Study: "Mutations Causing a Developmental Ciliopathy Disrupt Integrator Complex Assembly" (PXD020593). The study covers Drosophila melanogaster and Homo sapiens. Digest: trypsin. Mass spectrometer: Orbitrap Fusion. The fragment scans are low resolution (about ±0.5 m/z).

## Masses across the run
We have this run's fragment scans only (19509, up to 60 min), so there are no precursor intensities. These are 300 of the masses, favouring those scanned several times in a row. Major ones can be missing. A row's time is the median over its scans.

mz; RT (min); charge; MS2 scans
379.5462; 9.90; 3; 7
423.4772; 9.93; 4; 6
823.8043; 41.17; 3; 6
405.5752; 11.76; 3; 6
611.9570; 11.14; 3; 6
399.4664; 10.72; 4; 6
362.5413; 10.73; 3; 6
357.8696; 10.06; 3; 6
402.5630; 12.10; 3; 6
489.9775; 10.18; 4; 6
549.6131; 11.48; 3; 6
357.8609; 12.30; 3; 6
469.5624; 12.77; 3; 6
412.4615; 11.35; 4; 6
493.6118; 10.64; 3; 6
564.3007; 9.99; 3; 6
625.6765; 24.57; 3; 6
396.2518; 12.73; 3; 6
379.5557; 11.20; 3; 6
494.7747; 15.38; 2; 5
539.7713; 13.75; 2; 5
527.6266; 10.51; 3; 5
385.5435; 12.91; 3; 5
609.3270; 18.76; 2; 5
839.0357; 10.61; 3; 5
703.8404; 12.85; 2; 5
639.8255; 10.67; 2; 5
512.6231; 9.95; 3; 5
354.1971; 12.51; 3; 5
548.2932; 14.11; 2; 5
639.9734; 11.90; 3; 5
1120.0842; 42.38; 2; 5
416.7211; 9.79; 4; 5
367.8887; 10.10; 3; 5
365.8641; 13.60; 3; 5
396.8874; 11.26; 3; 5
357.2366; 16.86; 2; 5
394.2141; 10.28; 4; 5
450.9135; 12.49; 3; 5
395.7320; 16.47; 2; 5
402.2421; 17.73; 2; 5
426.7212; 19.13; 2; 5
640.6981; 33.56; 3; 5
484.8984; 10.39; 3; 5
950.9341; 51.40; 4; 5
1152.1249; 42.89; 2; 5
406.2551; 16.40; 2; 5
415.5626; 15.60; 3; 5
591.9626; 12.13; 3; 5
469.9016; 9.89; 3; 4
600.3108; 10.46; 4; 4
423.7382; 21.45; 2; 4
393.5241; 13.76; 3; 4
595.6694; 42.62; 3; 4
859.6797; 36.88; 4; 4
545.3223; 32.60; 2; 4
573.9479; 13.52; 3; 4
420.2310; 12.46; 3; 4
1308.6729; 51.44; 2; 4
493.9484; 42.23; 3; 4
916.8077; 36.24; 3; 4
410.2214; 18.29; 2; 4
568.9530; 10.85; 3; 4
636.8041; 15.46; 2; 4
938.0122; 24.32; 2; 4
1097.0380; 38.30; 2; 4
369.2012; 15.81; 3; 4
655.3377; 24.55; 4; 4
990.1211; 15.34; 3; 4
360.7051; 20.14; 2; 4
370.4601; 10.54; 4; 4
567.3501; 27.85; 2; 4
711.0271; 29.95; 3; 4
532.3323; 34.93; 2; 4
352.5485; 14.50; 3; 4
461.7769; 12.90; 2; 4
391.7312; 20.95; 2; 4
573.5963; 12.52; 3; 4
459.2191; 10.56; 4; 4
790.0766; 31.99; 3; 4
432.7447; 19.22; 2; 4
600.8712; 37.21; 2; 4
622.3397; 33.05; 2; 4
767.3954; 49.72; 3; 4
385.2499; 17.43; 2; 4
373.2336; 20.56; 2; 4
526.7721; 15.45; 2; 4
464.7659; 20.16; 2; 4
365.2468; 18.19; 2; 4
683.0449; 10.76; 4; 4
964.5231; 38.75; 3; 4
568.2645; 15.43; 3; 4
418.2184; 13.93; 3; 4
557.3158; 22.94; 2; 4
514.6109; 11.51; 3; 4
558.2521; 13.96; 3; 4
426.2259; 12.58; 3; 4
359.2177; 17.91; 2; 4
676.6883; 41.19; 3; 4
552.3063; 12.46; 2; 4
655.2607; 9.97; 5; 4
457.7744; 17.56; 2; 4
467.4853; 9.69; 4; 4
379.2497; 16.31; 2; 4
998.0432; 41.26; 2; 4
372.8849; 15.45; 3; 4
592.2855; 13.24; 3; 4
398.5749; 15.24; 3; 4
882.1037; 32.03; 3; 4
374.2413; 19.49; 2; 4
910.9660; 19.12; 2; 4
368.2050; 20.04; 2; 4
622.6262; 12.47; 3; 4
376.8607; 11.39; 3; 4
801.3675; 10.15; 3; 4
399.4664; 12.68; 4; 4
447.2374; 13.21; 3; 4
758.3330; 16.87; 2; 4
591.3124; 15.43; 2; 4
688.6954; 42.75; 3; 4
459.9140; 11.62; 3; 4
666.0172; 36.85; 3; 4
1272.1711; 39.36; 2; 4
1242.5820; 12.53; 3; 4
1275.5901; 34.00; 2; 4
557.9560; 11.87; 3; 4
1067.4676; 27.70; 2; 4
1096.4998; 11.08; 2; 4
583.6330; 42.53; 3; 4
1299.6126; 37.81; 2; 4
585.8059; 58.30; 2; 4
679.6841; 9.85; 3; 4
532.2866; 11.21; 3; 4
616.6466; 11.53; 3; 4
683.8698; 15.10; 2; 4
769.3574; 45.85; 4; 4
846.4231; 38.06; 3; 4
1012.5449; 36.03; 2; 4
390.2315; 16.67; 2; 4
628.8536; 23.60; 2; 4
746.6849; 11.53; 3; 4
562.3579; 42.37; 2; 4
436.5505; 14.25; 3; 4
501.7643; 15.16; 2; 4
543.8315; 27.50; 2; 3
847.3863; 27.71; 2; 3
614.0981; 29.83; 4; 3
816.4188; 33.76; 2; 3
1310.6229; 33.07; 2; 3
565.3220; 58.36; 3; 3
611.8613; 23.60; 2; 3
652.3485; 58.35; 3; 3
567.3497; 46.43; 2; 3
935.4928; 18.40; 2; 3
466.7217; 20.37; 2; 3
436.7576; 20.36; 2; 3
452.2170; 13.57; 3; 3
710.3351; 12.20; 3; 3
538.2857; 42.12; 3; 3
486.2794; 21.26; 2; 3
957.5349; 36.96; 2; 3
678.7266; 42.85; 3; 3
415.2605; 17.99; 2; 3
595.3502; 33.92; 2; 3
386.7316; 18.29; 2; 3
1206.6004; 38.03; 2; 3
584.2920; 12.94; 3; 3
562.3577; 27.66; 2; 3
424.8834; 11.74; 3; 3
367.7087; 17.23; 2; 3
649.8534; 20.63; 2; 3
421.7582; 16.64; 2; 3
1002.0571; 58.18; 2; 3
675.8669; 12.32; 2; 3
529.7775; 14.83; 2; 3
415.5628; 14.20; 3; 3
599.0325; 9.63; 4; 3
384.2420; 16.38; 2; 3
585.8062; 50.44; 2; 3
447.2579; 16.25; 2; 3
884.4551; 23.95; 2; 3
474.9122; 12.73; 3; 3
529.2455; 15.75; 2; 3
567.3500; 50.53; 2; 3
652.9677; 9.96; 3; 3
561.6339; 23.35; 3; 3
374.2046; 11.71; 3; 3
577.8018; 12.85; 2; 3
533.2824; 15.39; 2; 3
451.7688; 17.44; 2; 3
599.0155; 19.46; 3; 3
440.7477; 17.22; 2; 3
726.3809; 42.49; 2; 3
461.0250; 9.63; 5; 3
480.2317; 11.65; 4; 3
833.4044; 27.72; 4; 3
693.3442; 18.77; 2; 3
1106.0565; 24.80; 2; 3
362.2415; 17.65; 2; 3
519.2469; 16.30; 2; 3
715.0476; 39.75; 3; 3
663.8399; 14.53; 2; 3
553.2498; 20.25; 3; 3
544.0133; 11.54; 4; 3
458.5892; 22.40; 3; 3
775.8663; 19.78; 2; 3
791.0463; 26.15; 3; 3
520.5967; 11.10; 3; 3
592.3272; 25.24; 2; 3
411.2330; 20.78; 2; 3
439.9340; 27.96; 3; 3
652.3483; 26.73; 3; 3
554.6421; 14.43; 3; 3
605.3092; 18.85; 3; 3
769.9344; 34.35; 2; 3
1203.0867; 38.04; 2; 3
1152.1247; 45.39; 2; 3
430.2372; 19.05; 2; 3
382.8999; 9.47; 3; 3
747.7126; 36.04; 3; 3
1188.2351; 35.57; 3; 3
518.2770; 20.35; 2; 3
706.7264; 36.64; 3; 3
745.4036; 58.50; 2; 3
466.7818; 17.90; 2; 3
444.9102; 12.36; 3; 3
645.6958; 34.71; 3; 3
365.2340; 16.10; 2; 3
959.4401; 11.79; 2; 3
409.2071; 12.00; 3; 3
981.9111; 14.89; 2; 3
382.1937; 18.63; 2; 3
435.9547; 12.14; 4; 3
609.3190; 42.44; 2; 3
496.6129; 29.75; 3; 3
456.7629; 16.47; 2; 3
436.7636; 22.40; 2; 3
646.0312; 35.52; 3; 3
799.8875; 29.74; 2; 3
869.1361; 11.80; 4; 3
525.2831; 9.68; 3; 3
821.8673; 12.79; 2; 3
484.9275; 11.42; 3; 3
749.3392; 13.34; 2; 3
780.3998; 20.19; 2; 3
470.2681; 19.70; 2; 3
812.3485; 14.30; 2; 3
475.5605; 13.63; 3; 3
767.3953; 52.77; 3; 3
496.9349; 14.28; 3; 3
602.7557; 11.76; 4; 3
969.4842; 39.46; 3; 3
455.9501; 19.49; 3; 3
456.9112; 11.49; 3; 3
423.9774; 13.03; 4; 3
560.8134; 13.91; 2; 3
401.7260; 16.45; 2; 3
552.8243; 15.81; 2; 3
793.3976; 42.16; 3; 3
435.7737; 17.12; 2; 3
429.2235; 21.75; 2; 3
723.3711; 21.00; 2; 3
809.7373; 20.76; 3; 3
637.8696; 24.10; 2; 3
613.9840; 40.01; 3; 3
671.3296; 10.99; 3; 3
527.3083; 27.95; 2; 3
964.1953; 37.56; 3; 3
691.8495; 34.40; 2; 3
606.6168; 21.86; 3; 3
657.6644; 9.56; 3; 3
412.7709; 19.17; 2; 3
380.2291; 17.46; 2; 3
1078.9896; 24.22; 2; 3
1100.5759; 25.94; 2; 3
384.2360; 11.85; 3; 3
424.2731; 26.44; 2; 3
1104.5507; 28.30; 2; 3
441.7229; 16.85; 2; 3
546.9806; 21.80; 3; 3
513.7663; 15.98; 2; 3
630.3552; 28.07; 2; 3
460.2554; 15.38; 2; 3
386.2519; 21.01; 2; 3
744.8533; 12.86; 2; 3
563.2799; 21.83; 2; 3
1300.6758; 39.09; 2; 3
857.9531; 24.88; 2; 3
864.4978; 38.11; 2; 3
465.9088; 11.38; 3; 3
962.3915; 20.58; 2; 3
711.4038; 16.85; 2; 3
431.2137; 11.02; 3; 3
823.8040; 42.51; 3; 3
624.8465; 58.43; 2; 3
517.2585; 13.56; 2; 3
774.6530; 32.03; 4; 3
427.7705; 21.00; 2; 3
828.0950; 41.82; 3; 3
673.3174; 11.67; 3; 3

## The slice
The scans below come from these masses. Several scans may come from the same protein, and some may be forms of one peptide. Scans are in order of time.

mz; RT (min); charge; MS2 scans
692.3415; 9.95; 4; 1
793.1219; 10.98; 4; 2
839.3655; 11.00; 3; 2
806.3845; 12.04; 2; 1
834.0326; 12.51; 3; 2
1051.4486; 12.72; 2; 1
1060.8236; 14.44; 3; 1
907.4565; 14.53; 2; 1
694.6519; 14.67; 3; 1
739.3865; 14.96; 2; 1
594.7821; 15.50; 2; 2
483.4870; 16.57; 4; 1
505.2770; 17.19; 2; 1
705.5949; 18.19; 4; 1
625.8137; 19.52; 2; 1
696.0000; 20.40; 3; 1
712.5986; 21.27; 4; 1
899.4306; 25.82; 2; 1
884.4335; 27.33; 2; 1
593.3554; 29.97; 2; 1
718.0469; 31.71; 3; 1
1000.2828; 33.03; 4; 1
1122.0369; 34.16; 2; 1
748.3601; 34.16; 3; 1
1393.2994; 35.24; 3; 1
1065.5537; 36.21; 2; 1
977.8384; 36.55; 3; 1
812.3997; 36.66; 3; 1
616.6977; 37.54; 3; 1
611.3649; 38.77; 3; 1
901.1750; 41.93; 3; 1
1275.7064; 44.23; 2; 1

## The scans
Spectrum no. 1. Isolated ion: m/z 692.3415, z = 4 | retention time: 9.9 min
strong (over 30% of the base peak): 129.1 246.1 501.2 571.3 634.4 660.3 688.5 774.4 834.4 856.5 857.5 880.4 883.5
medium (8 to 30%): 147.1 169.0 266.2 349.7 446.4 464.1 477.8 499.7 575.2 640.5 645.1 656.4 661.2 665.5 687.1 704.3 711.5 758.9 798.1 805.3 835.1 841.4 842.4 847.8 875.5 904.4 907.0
Top hit: unassigned

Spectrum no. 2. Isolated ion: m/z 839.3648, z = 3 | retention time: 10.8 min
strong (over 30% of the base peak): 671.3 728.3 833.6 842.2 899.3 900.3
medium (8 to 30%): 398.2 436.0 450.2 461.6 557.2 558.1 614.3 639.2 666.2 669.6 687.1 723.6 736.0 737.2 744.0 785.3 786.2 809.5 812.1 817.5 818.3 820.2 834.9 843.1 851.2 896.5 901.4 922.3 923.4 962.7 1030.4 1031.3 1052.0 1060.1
Top hit: SGPRPGGGAGGAM[+15.9949]N[+0.9840]STNMGGGGGGGGGGGPR
Estimated probability: 0.45
Other possibilities: SGPRPGGGAGGAM[+15.9949]NSTN[+0.9840]MGGGGGGGGGGGPR [0.25]; SGPRPGGGAGGAMN[+0.9840]STNM[+15.9949]GGGGGGGGGGGPR [0.10]; anything else [0.20]
Fragment assignments (first sequence): 557.2 is y7, 614.3 is y8, 671.3 is y9, 728.3 is y10, 785.3 is y11, 842.2 is y12, 899.3 is y13, 450.2 is y13++, 1030.4 is y14, 1060.1 is y27++, 398.2 is b4, 666.2 is b8, 737.2 is b9, 922.3 is b12, 461.6 is b12++, 687.1 is b16++, 744.0 is b17++, 809.5 is b18++, 843.1 is y12 iso1, 900.3 is y13 iso1

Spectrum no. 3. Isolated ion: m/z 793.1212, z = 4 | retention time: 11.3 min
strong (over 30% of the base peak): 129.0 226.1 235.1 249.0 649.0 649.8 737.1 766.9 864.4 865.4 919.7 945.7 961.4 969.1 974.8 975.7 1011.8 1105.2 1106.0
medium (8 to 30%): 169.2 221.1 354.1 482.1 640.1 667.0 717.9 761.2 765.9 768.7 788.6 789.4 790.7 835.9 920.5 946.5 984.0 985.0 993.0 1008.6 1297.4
Top hit: M[+15.9949]TSGSKPQQPQQQPVPHPSASNSSASGMSSK
Estimated probability: 0.90
Fragment assignments: 1297.4 is y14, 717.9 is y15++, 864.4 is y18++, 1105.2 is y22++, 737.1 is y22+++, 945.7 is y28+++, 974.8 is y29+++, 249.0 is b2, 961.4 is b9, 129.0 is y1-H2O, 221.1 is a2, 1008.6 is b30+++ or y30+++, 788.6 is precursor-H2O++++

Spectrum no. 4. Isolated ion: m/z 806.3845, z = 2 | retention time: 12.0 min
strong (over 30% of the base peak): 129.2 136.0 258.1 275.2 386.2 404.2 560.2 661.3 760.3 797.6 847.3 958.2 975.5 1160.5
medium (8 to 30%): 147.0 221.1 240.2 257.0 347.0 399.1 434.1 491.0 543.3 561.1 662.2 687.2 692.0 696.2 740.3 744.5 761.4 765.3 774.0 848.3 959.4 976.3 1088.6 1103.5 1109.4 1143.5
Top hit: YGSGSGQQSVTGVEQK
Estimated probability: 0.99
Fragment assignments: 147.0 is y1, 275.2 is y2, 404.2 is y3, 560.2 is y5, 661.3 is y6, 760.3 is y7, 847.3 is y8, 975.5 is y9, 1103.5 is y10, 1160.5 is y11, 696.2 is y14++, 221.1 is b2, 765.3 is b8, 1109.4 is b12, 258.1 is y2-NH3, 386.2 is y3-H2O, 1143.5 is y11-NH3, 687.2 is y14-H2O++, 347.0 is b4-H2O, 434.1 is b5-H2O, 491.0 is b6-H2O, 543.3 is y10-H2O++ or y5-NH3, 797.6 is precursor-H2O++, 561.1 is y5 iso1, 662.2 is y6 iso1, 761.4 is y7 iso1, 848.3 is y8 iso1, 976.3 is y9 iso1

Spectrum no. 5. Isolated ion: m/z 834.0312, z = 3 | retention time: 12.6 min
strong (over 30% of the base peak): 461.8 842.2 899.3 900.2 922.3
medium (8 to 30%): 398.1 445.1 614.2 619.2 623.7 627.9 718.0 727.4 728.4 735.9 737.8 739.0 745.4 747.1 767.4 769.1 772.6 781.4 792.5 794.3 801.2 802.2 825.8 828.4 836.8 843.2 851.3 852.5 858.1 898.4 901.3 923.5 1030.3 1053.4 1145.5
Top hit: SGPRPGGGAGGAMNSTN[+0.9840]MGGGGGGGGGGGPR
Estimated probability: 0.70
Other possibilities: SGPRPGGGAGGAMN[+0.9840]STNMGGGGGGGGGGGPR [0.15]; anything else [0.15]
Fragment assignments (first sequence): 614.2 is y8, 842.2 is y12, 899.3 is y13, 1030.3 is y14, 1145.5 is y15, 623.7 is y16++, 398.1 is b4, 794.3 is b10, 851.3 is b11, 922.3 is b12, 461.8 is b12++, 1053.4 is b13, 627.9 is b15++, 735.9 is b17++, 801.2 is b18++, 858.1 is b20++, 843.2 is y12 iso1, 900.2 is y13 iso1, 923.5 is b12 iso1

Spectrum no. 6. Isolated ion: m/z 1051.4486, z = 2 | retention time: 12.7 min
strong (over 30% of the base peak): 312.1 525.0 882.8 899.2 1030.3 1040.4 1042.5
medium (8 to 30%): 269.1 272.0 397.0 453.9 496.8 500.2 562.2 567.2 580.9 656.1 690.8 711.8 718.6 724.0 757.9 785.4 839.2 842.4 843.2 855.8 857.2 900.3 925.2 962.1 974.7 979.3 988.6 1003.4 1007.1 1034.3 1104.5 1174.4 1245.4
Top hit: PGGGAGGAMNSTNMGGGGGGGGGGGPR
Estimated probability: 0.99
Fragment assignments: 272.0 is y2, 500.2 is y6, 785.4 is y11, 842.4 is y12, 899.2 is y13, 1030.3 is y14, 1245.4 is y16, 724.0 is y18++, 269.1 is b4, 397.0 is b6, 453.9 is b7, 525.0 is b8, 656.1 is b9, 857.2 is b11, 839.2 is b11-H2O, 312.1 is a5 or y3-NH3, 1042.5 is precursor-H2O++, 900.3 is y13 iso1

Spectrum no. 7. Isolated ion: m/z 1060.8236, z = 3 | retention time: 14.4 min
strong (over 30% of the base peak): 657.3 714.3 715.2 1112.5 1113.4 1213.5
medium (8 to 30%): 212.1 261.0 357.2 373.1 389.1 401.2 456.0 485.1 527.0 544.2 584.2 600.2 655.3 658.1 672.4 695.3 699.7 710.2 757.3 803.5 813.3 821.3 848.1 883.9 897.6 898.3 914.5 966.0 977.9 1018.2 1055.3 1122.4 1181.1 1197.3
Top hit: FGGPNAQNQNQNQNQNGGVTGGGGAVGGPNQNK
Estimated probability: 0.90
Fragment assignments: 261.0 is y2, 389.1 is y3, 600.2 is y5, 657.3 is y6, 714.3 is y7, 813.3 is y8, 1112.5 is y13, 1213.5 is y14, 544.2 is b6, 914.5 is b9, 699.7 is b13++, 485.1 is y4-H2O, 456.0 is b5-NH3, 655.3 is b7-NH3, 658.1 is y6 iso1, 715.2 is y7 iso1, 1113.4 is y13 iso1

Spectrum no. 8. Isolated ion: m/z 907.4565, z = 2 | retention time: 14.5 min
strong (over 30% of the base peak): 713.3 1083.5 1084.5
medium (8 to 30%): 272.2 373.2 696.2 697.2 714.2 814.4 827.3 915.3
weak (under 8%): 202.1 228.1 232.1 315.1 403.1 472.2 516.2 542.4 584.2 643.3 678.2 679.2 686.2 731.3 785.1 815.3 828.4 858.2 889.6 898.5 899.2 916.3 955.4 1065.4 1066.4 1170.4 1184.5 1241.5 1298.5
Top hit: unidentified

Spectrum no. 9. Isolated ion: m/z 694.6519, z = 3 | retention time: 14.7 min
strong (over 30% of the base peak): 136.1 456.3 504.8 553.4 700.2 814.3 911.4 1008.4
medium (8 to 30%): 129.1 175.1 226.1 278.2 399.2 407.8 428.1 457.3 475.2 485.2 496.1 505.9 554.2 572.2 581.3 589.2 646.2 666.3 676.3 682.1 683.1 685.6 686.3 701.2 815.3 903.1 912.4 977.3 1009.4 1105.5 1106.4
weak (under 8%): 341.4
Top hit: GGYPGASN[+0.9840]GSQPPPPAGYGGHR
Estimated probability: 0.35
Other possibilities: anything else [0.65]
Fragment assignments: 175.1 is y1, 589.2 is y5, 646.2 is y6, 814.3 is y8, 407.8 is y8++, 911.4 is y9, 456.3 is y9++, 1008.4 is y10, 504.8 is y10++, 1105.5 is y11, 553.4 is y11++, 903.1 is y19++, 278.2 is b3, 977.3 is b11, 700.2 is y7-NH3, 485.2 is b6-H2O, 475.2 is a6, 572.2 is b7-H2O or y5-NH3, 136.1 is imm(Y), 701.2 is y7-NH3 iso1, 815.3 is y8 iso1, 912.4 is y9 iso1, 1009.4 is y10 iso1, 1106.4 is y11 iso1

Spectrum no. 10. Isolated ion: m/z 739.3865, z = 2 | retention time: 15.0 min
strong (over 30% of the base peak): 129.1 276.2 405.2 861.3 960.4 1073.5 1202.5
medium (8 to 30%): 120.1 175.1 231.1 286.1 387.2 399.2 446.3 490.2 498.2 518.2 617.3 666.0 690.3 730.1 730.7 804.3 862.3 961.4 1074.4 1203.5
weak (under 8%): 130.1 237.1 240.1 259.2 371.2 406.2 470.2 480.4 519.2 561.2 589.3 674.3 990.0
Top hit: FKEIVGNEDTVAR
Estimated probability: 0.99
Fragment assignments: 175.1 is y1, 446.3 is y4, 561.2 is y5, 690.3 is y6, 804.3 is y7, 861.3 is y8, 960.4 is y9, 1073.5 is y10, 1202.5 is y11, 666.0 is y12++, 276.2 is b2, 405.2 is b3, 518.2 is b4, 617.3 is b5, 674.3 is b6, 259.2 is b2-NH3, 387.2 is b3-H2O, 490.2 is a4, 589.3 is a5, 730.1 is precursor-H2O++, 406.2 is b3 iso1, 519.2 is b4 iso1, 862.3 is y8 iso1, 961.4 is y9 iso1, 1074.4 is y10 iso1, 1203.5 is y11 iso1

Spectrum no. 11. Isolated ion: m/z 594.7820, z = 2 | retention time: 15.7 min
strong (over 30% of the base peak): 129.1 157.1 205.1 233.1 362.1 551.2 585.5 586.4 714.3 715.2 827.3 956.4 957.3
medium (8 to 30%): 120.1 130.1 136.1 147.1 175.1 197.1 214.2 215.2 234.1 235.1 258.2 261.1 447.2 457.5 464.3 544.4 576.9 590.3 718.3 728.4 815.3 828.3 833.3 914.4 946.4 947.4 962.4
Top hit: TMEIYSSTTR
Estimated probability: 0.99
Fragment assignments: 175.1 is y1, 464.3 is y4, 551.2 is y5, 714.3 is y6, 827.3 is y7, 956.4 is y8, 544.4 is y9++, 233.1 is b2, 362.1 is b3, 157.1 is y1-H2O, 258.2 is y2-H2O, 215.2 is b2-H2O, 205.1 is a2, 447.2 is a4 or y4-NH3, 585.5 is precursor-H2O++, 136.1 is imm(Y), 715.2 is y6 iso1, 828.3 is y7 iso1, 957.3 is y8 iso1

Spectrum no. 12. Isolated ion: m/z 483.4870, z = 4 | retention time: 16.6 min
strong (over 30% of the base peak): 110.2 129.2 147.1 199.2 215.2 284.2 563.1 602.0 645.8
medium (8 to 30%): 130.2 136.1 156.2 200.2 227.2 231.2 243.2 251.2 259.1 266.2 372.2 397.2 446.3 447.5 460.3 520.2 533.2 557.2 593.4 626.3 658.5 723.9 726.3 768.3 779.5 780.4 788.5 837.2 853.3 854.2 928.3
Top hit: LLEEMIHHC[+57.0215]AANDIHK
Estimated probability: 0.99
Fragment assignments: 147.1 is y1, 284.2 is y2, 397.2 is y3, 626.3 is y5, 928.3 is y8, 533.2 is y9++, 602.0 is y10++, 658.5 is y11++, 723.9 is y12++, 788.5 is y13++, 853.3 is y14++, 227.2 is b2, 129.2 is y1-H2O, 266.2 is y2-H2O, 779.5 is y13-H2O++, 199.2 is a2, 768.3 is y7 or b13++, 110.2 is imm(H)

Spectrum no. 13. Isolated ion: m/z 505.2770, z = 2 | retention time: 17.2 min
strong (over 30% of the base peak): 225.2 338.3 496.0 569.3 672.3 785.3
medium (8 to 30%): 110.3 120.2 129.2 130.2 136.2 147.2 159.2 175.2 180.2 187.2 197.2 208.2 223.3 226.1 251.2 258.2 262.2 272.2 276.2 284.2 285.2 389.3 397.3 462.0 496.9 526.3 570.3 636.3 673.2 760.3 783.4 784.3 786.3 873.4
Top hit: SHLPWIEK
Estimated probability: 0.99
Fragment assignments: 147.2 is y1, 276.2 is y2, 389.3 is y3, 672.3 is y5, 785.3 is y6, 462.0 is y7++, 225.2 is b2, 338.3 is b3, 129.2 is y1-H2O, 258.2 is y2-H2O, 197.2 is a2, 496.0 is precursor-H2O++, 159.2 is imm(W), 673.2 is y5 iso1, 786.3 is y6 iso1

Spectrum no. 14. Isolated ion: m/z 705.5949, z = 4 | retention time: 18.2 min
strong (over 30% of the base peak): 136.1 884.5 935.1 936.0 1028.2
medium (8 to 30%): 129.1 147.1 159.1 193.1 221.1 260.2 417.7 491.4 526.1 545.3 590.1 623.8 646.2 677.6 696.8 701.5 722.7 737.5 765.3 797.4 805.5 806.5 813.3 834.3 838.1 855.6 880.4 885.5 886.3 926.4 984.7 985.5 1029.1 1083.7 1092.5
Relative to scan 4, the neutral mass is about 1207.60 Da heavier. Recurring here: that scan's b2, b8 and y1.
Top hit: YGSGSGQQSVTGVEQKEDVNSHWVIK
Estimated probability: 0.99
Fragment assignments: 147.1 is y1, 260.2 is y2, 545.3 is y4, 806.5 is y13++, 884.5 is y15++, 590.1 is y15+++, 935.1 is y16++, 623.8 is y16+++, 984.7 is y17++, 1028.2 is y18++, 221.1 is b2, 765.3 is b8, 129.1 is y1-H2O, 834.3 is b9-H2O, 193.1 is a2, 797.4 is b16++ or y13-H2O++, 1092.5 is b12-NH3 or y19++, 701.5 is precursor-H2O++++, 136.1 is imm(Y), 159.1 is imm(W)

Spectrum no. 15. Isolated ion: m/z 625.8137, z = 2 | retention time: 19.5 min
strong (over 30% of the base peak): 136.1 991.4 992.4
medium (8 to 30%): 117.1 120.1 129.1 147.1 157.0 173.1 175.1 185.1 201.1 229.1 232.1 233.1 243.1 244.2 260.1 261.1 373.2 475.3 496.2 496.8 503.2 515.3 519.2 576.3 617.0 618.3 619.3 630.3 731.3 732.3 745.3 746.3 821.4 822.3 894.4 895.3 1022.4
Top hit: no peptide assigned

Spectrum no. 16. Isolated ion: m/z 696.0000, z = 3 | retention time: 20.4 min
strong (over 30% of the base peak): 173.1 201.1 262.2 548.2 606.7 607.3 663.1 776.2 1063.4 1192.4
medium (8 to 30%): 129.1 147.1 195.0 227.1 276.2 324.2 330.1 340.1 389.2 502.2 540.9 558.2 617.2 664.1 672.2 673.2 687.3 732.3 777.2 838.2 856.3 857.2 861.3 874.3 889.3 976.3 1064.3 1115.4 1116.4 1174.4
Top hit: GYHSNITTPPELLN[+0.9840]GNDSR
Estimated probability: 0.90
Fragment assignments: 262.2 is y2, 548.2 is y5, 663.1 is y6, 776.2 is y7, 889.3 is y8, 1115.4 is y10, 558.2 is y10++, 606.7 is y11++, 672.2 is b6, 874.3 is b8, 340.1 is b3-H2O, 330.1 is a3, 664.1 is y6 iso1, 673.2 is b6 iso1, 777.2 is y7 iso1, 1116.4 is y10 iso1

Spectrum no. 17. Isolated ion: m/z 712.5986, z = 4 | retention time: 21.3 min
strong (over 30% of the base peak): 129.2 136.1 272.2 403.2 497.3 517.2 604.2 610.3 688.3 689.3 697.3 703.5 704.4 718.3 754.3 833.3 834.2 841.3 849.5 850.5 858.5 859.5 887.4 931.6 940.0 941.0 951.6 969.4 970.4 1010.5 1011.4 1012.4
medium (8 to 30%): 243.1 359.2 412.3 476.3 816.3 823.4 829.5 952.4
Top hit: RPNEISGSQYGLNKLDEIDNSNMPR
Estimated probability: 0.99
Fragment assignments: 272.2 is y2, 403.2 is y3, 517.2 is y4, 604.2 is y5, 718.3 is y6, 833.3 is y7, 858.5 is y15++, 940.0 is y16++, 497.3 is b4, 610.3 is b5, 697.3 is b6, 754.3 is b7, 841.3 is b8, 969.4 is b9, 829.5 is b15++, 887.4 is b16++, 951.6 is b17++, 816.3 is y7-NH3, 823.4 is b8-H2O, 412.3 is b8-H2O++, 476.3 is b9-H2O++, 136.1 is imm(Y), 834.2 is y7 iso1, 970.4 is b9 iso1

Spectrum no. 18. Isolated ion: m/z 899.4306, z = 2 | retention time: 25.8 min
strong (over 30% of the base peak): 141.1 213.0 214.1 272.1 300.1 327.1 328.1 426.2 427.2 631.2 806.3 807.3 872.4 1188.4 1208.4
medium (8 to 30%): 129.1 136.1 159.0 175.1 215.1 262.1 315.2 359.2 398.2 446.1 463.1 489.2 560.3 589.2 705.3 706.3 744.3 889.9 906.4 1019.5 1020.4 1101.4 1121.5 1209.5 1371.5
Top hit: IWYFSNDQLANSPSR
Estimated probability: 0.99
Fragment assignments: 175.1 is y1, 262.1 is y2, 359.2 is y3, 446.1 is y4, 560.3 is y5, 631.2 is y6, 744.3 is y7, 872.4 is y8, 1101.4 is y10, 1188.4 is y11, 300.1 is b2, 463.1 is b3, 272.1 is a2, 136.1 is imm(Y), 159.0 is imm(W)

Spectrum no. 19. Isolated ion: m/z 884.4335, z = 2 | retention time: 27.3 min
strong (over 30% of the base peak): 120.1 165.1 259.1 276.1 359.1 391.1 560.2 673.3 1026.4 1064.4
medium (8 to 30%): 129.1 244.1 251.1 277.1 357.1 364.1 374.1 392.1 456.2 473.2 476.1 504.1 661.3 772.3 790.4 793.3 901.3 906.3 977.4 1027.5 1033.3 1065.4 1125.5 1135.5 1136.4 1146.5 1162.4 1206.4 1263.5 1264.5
Top hit: SYLLENAALTDEIC[+57.0215]R
Estimated probability: 0.90
Other possibilities: FQDLGAAYEVLSNPDK picked at isotope +1 [0.05]
Fragment assignments (first sequence): 793.3 is y6, 906.3 is y7, 977.4 is y8, 1162.4 is y10, 251.1 is b2, 364.1 is b3, 560.2 is y4-NH3

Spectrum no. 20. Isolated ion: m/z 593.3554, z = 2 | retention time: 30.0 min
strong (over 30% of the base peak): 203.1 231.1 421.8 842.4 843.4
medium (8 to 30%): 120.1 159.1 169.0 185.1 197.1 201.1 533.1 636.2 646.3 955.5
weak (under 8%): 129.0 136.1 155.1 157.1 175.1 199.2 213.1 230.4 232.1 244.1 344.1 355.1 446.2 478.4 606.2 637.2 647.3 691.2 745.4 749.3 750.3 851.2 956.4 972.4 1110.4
Top hit: VMIPVLSGLTR
Estimated probability: 0.99
Fragment assignments: 175.1 is y1, 446.2 is y4, 533.1 is y5, 646.3 is y6, 745.4 is y7, 842.4 is y8, 421.8 is y8++, 955.5 is y9, 478.4 is y9++, 231.1 is b2, 344.1 is b3, 157.1 is y1-H2O, 213.1 is b2-H2O, 636.2 is b6-NH3, 203.1 is a2, 647.3 is y6 iso1, 843.4 is y8 iso1, 956.4 is y9 iso1

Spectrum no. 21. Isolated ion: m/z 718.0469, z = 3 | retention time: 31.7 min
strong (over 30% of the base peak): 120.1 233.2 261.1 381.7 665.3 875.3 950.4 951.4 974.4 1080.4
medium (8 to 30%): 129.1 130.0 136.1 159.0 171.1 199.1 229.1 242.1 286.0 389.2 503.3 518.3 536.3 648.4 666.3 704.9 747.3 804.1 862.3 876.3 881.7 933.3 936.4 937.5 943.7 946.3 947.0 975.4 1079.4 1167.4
Top hit: FLEGVVVLQSFADEDSLKR
Estimated probability: 0.99
Fragment assignments: 503.3 is y4, 747.3 is y6, 862.3 is y7, 933.3 is y8, 1080.4 is y9, 1167.4 is y10, 648.4 is y11++, 704.9 is y12++, 804.1 is y14++, 536.3 is y14+++, 947.0 is y17++, 261.1 is b2, 286.0 is y2-NH3, 233.2 is a2, 120.1 is imm(F)

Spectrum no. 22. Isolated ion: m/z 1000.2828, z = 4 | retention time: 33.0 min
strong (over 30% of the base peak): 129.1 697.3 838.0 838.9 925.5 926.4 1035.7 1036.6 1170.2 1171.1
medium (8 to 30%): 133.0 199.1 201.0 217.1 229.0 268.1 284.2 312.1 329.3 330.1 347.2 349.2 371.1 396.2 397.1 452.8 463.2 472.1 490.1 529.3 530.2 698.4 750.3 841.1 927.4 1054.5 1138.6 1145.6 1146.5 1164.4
Top hit: ESLC[+57.0215]PSNASLLKPDALTMPGLKPPAELLEPMPAPATIK
Estimated probability: 0.60
Other possibilities: anything else [0.40]
Fragment assignments: 529.3 is y5, 697.3 is y7, 349.2 is y7++, 925.5 is y9, 463.2 is y9++, 1054.5 is y10, 838.0 is y16++, 1035.7 is y20++, 1170.2 is y34+++, 217.1 is b2, 490.1 is b4, 129.1 is y1-H2O, 199.1 is b2-H2O, 312.1 is b3-H2O, 472.1 is b4-H2O, 698.4 is y7 iso1, 926.4 is y9 iso1

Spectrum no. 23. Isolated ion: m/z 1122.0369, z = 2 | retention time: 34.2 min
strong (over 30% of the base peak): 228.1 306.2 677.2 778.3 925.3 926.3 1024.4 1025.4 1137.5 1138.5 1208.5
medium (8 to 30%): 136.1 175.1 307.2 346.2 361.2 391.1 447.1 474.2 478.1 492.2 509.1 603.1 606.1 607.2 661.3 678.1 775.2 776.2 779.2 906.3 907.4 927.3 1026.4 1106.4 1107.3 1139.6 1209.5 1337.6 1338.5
Top hit: LNYTEDGLEAIVFTAQGDMR
Estimated probability: 0.99
Fragment assignments: 175.1 is y1, 306.2 is y2, 478.1 is y4, 606.1 is y5, 677.2 is y6, 778.3 is y7, 925.3 is y8, 1024.4 is y9, 1137.5 is y10, 1208.5 is y11, 1337.6 is y12, 228.1 is b2, 391.1 is b3, 492.2 is b4, 906.3 is b8, 1106.4 is b10, 474.2 is b4-H2O, 603.1 is b5-H2O, 775.2 is b7-H2O, 776.2 is b7-NH3, 136.1 is imm(Y), 607.2 is y5 iso1, 678.1 is y6 iso1, 779.2 is y7 iso1, 926.3 is y8 iso1, 1025.4 is y9 iso1, 1138.5 is y10 iso1, 1209.5 is y11 iso1

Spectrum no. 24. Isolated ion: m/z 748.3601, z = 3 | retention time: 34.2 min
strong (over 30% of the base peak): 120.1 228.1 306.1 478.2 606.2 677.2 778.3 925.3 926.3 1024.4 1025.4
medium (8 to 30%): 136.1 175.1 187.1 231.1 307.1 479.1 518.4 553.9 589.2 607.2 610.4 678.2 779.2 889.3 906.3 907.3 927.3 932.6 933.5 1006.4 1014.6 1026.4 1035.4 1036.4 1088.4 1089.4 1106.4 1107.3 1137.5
Same neutral mass as scan 23, in a different charge state and at about the same time. The peaks in common include scan 23's y2, y4, y5, y6, y7, y8, y9 and y10.
Top hit: LNYTEDGLEAIVFTAQGDMR
Estimated probability: 0.99
Fragment assignments: 175.1 is y1, 306.1 is y2, 478.2 is y4, 606.2 is y5, 677.2 is y6, 778.3 is y7, 925.3 is y8, 1024.4 is y9, 1137.5 is y10, 228.1 is b2, 906.3 is b8, 1035.4 is b9, 518.4 is b9++, 1106.4 is b10, 553.9 is b10++, 610.4 is b11++, 589.2 is y5-NH3, 907.3 is y8-H2O, 1006.4 is y9-H2O, 889.3 is b8-NH3, 1088.4 is b10-H2O, 1089.4 is b10-NH3, 120.1 is imm(F), 136.1 is imm(Y), 479.1 is y4 iso1, 607.2 is y5 iso1, 678.2 is y6 iso1, 779.2 is y7 iso1, 926.3 is y8 iso1, 1025.4 is y9 iso1, 1036.4 is b9 iso1, 1107.3 is b10 iso1

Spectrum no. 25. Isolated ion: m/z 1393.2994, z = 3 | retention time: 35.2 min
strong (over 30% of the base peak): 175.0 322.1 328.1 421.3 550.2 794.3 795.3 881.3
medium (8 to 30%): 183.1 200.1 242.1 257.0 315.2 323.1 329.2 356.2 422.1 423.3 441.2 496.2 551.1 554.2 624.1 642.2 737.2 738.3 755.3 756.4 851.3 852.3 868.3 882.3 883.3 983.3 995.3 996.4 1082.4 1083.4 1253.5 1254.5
Top hit: AQQLNSLLDQQEGFGGGGGGNNSTFDNFAGNSNSPFEVFR
Estimated probability: 0.90
Fragment assignments: 175.0 is y1, 322.1 is y2, 421.3 is y3, 550.2 is y4, 794.3 is y6, 881.3 is y7, 995.3 is y8, 1082.4 is y9, 1253.5 is y11, 200.1 is b2, 328.1 is b3, 441.2 is b4, 642.2 is b6, 755.3 is b7, 868.3 is b8, 983.3 is b9, 183.1 is b2-NH3, 624.1 is b6-H2O, 737.2 is b7-H2O, 738.3 is b7-NH3, 851.3 is b8-NH3 or y15++, 422.1 is y3 iso1, 551.1 is y4 iso1, 756.4 is b7 iso1, 795.3 is y6 iso1, 882.3 is y7 iso1, 996.4 is y8 iso1

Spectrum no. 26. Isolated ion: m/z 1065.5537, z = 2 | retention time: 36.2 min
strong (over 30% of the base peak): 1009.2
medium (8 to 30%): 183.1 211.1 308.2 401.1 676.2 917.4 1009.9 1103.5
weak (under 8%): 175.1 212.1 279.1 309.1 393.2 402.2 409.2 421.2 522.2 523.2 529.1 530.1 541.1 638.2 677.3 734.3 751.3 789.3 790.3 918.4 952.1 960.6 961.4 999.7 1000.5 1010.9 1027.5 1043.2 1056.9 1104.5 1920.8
Top hit: LPPLTNDLYWQIFQPER
Estimated probability: 0.99
Fragment assignments: 175.1 is y1, 401.1 is y3, 529.1 is y4, 676.2 is y5, 789.3 is y6, 917.4 is y7, 1103.5 is y8, 960.6 is y15++, 1009.2 is y16++, 211.1 is b2, 308.2 is b3, 421.2 is b4, 522.2 is b5, 751.3 is b7, 1027.5 is b9, 734.3 is b7-NH3, 183.1 is a2, 393.2 is a4, 402.2 is y3 iso1, 530.1 is y4 iso1, 677.3 is y5 iso1, 790.3 is y6 iso1, 918.4 is y7 iso1, 1104.5 is y8 iso1

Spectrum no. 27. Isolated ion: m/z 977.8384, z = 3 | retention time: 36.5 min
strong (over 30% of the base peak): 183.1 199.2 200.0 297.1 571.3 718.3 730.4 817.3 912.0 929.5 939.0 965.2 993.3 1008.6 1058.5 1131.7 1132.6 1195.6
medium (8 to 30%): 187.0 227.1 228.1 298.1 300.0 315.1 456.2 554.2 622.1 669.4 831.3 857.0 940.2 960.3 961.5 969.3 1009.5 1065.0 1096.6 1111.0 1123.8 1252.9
Top hit: VTNLNQFVSNELLHQSFEIFGPIER
Estimated probability: 0.99
Fragment assignments: 571.3 is y5, 718.3 is y6, 831.3 is y7, 960.3 is y8, 730.4 is y12++, 965.2 is y16++, 1008.6 is y17++, 1058.5 is y18++, 1131.7 is y19++, 1195.6 is y20++, 1252.9 is y21++, 315.1 is b3, 817.3 is b7, 183.1 is b2-H2O, 297.1 is b3-H2O, 554.2 is y5-NH3 or y9++

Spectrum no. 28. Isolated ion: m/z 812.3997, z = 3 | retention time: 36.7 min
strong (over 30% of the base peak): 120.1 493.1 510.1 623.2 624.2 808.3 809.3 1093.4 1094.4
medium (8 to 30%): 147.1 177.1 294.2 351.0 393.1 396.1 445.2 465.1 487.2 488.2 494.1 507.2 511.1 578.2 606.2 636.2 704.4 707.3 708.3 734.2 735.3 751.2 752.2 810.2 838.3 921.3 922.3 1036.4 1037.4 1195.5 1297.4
Top hit: [-17.0265]-QGLNNLQSTAQGFGDITAENVFK
Estimated probability: 0.99
Fragment assignments: 147.1 is y1, 294.2 is y2, 393.1 is y3, 507.2 is y4, 636.2 is y5, 707.3 is y6, 808.3 is y7, 1036.4 is y9, 1093.4 is y10, 1297.4 is y12, 396.1 is b4, 510.1 is b5, 623.2 is b6, 751.2 is b7, 838.3 is b8, 1195.5 is b12, 704.4 is y13-H2O++, 493.1 is b5-NH3, 606.2 is b6-NH3, 734.2 is b7-NH3, 921.3 is y8 or b9-H2O, 120.1 is imm(F), 494.1 is b5-NH3 iso1, 511.1 is b5 iso1, 624.2 is b6 iso1, 708.3 is y6 iso1, 752.2 is b7 iso1, 809.3 is y7 iso1, 1037.4 is y9 iso1, 1094.4 is y10 iso1

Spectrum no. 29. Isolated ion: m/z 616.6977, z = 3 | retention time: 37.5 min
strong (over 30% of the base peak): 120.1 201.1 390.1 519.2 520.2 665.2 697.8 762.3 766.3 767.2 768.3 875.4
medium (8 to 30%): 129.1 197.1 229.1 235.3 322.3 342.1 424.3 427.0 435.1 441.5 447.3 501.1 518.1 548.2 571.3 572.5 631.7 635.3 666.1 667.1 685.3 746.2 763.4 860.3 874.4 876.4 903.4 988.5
Top hit: VELLPHVINVVSM[+15.9949]LLR
Estimated probability: 0.90
Fragment assignments: 548.2 is y4, 635.3 is y5, 697.8 is y12++, 875.4 is y15++, 229.1 is b2, 342.1 is b3, 571.3 is y10-H2O++, 201.1 is a2

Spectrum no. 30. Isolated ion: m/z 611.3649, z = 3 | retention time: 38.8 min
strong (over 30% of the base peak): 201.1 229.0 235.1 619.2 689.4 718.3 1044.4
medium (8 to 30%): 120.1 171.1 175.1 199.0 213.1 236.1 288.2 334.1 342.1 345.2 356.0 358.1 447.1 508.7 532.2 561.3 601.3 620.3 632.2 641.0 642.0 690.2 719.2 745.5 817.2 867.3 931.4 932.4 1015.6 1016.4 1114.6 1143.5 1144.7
Compared with scan 29, the neutral mass is about 16.00 Da lighter. Recurring here: that scan's b2 and b3. Shifted by that mass, divided by the ion's charge: scan 29's y4 to 532.2, y5 to 619.2, y12++ to 689.4, y15++ to 867.3.
Top hit: VELLPHVINVVSMLLR
Estimated probability: 0.99
Fragment assignments: 175.1 is y1, 288.2 is y2, 532.2 is y4, 619.2 is y5, 718.3 is y6, 931.4 is y8, 1044.4 is y9, 1143.5 is y10, 641.0 is y11++, 689.4 is y12++, 867.3 is y15++, 229.0 is b2, 342.1 is b3, 345.2 is b6++, 1015.6 is b9, 508.7 is b9++, 1114.6 is b10, 601.3 is y5-H2O, 201.1 is a2 or y3++, 620.3 is y5 iso1, 719.2 is y6 iso1, 932.4 is y8 iso1, 1016.4 is b9 iso1, 1144.7 is y10 iso1

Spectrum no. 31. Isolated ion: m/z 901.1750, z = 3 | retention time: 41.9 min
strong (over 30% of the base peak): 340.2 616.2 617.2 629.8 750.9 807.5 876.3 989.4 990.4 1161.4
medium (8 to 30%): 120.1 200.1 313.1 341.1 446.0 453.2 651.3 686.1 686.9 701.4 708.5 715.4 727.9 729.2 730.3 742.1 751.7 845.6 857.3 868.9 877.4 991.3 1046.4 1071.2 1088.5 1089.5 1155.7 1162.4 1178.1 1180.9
Top hit: AQLVVIAHDVDPLELVLFLPALC[+57.0215]R
Estimated probability: 0.99
Fragment assignments: 616.2 is y5, 729.2 is y6, 876.3 is y7, 989.4 is y8, 1088.5 is y9, 313.1 is b3, 1046.4 is b10, 1161.4 is b11, 629.8 is b12++, 686.1 is b13++, 750.9 is b14++, 807.5 is b15++, 857.3 is b16++, 868.9 is y15-H2O++, 120.1 is imm(F), 617.2 is y5 iso1, 730.3 is y6 iso1, 877.4 is y7 iso1, 990.4 is y8 iso1, 1089.5 is y9 iso1, 1162.4 is b11 iso1

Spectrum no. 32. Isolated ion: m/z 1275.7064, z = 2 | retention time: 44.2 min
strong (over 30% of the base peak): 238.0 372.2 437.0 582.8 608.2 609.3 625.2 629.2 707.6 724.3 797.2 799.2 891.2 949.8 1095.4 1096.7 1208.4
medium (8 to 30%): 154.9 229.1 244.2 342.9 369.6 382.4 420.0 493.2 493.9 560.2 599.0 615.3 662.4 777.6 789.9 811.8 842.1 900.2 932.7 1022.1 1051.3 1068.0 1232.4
Top hit: NPETVVTLVLEFLPSLPTEVPQK
Estimated probability: 0.60
Other possibilities: anything else [0.40]
Fragment assignments: 372.2 is y3, 1095.4 is y10, 1208.4 is y11, 799.2 is y14++, 724.3 is b7-NH3

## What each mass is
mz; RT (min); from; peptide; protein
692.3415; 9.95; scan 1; unknown; -
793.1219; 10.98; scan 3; M[+15.9949]TSGSKPQQPQQQPVPHPSASNSSASGMSSK; CycT
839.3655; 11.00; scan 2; SGPRPGGGAGGAM[+15.9949]N[+0.9840]STNMGGGGGGGGGGGPR (only a guess); nonA, if the peptide is right
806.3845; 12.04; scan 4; YGSGSGQQSVTGVEQK; GH21273p (Q9VNA3)
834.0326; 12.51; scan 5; SGPRPGGGAGGAMNSTN[+0.9840]MGGGGGGGGGGGPR (site uncertain); nonA
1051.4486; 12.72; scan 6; PGGGAGGAMNSTNMGGGGGGGGGGGPR; nonA
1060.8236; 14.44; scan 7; FGGPNAQNQNQNQNQNGGVTGGGGAVGGPNQNK; nonA
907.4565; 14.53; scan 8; unknown; -
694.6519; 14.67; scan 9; GGYPGASN[+0.9840]GSQPPPPAGYGGHR (only a guess); CycT, if the peptide is right
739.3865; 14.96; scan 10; FKEIVGNEDTVAR; RfC4
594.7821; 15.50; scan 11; TMEIYSSTTR; RfC4
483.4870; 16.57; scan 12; LLEEMIHHC[+57.0215]AANDIHK; RfC4
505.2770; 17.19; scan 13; SHLPWIEK; RfC4
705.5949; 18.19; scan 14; YGSGSGQQSVTGVEQKEDVNSHWVIK; GH21273p (Q9VNA3)
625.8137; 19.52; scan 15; unknown; -
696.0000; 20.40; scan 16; GYHSNITTPPELLN[+0.9840]GNDSR; CycT
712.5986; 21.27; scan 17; RPNEISGSQYGLNKLDEIDNSNMPR; CycT
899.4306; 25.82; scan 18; IWYFSNDQLANSPSR; CycT
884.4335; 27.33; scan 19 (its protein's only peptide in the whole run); SYLLENAALTDEIC[+57.0215]R; IP09871p (Q8IMU0) (rests on one peptide)
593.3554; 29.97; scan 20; VMIPVLSGLTR; Sym
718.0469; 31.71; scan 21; FLEGVVVLQSFADEDSLKR; Sym
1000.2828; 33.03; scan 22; ESLC[+57.0215]PSNASLLKPDALTMPGLKPPAELLEPMPAPATIK (uncertain); CycT, if the peptide is right
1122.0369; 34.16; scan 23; LNYTEDGLEAIVFTAQGDMR; RfC4
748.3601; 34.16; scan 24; LNYTEDGLEAIVFTAQGDMR; RfC4
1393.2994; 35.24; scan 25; AQQLNSLLDQQEGFGGGGGGNNSTFDNFAGNSNSPFEVFR; nonA
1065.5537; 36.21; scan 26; LPPLTNDLYWQIFQPER; Uncharacterized protein, isoform D (M9PDQ9)
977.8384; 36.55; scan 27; VTNLNQFVSNELLHQSFEIFGPIER; a variant or close relative of nonA
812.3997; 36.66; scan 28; [-17.0265]-QGLNNLQSTAQGFGDITAENVFK; RfC4
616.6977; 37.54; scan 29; VELLPHVINVVSM[+15.9949]LLR; Sym
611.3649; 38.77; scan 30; VELLPHVINVVSMLLR; Sym
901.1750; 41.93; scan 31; AQLVVIAHDVDPLELVLFLPALC[+57.0215]R; RpL7A
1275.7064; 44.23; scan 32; NPETVVTLVLEFLPSLPTEVPQK (uncertain); Sym, if the peptide is right

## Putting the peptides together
- Scans 3, 16, 17 and 18: 4 peptides of Cyclin-T (CycT, O96433, Drosophila melanogaster). These scans cover residues 44-58, 316-334, 483-513 and 727-751 of its 1097 residues. Scans 9 and 22 may belong here too.
- Scans 4 and 14: 2 peptides of GH21273p (BEST:LD29996, Q9VNA3, Drosophila melanogaster). These scans cover residues 51-76 of its 216 residues.
- Scans 5, 6, 7, 25 and 27: 5 peptides of Protein no-on-transient A (nonA, Q04047, Drosophila melanogaster) or of its close relatives. Scan 2 may belong here too.
- Scans 10, 11, 12, 13, 23, 24 and 28: 6 peptides of Replication factor C subunit 2 (RfC4, P53034, Drosophila melanogaster). These scans cover residues 14-21, 27-39, 137-146, 191-233 and 242-257 of its 331 residues.
- Scans 20, 21, 29 and 30: 3 peptides of Symplekin (Sym, Q8MSU4, Drosophila melanogaster). These scans cover residues 98-113, 180-198 and 890-900 of its 1165 residues. Scan 32 may belong here too.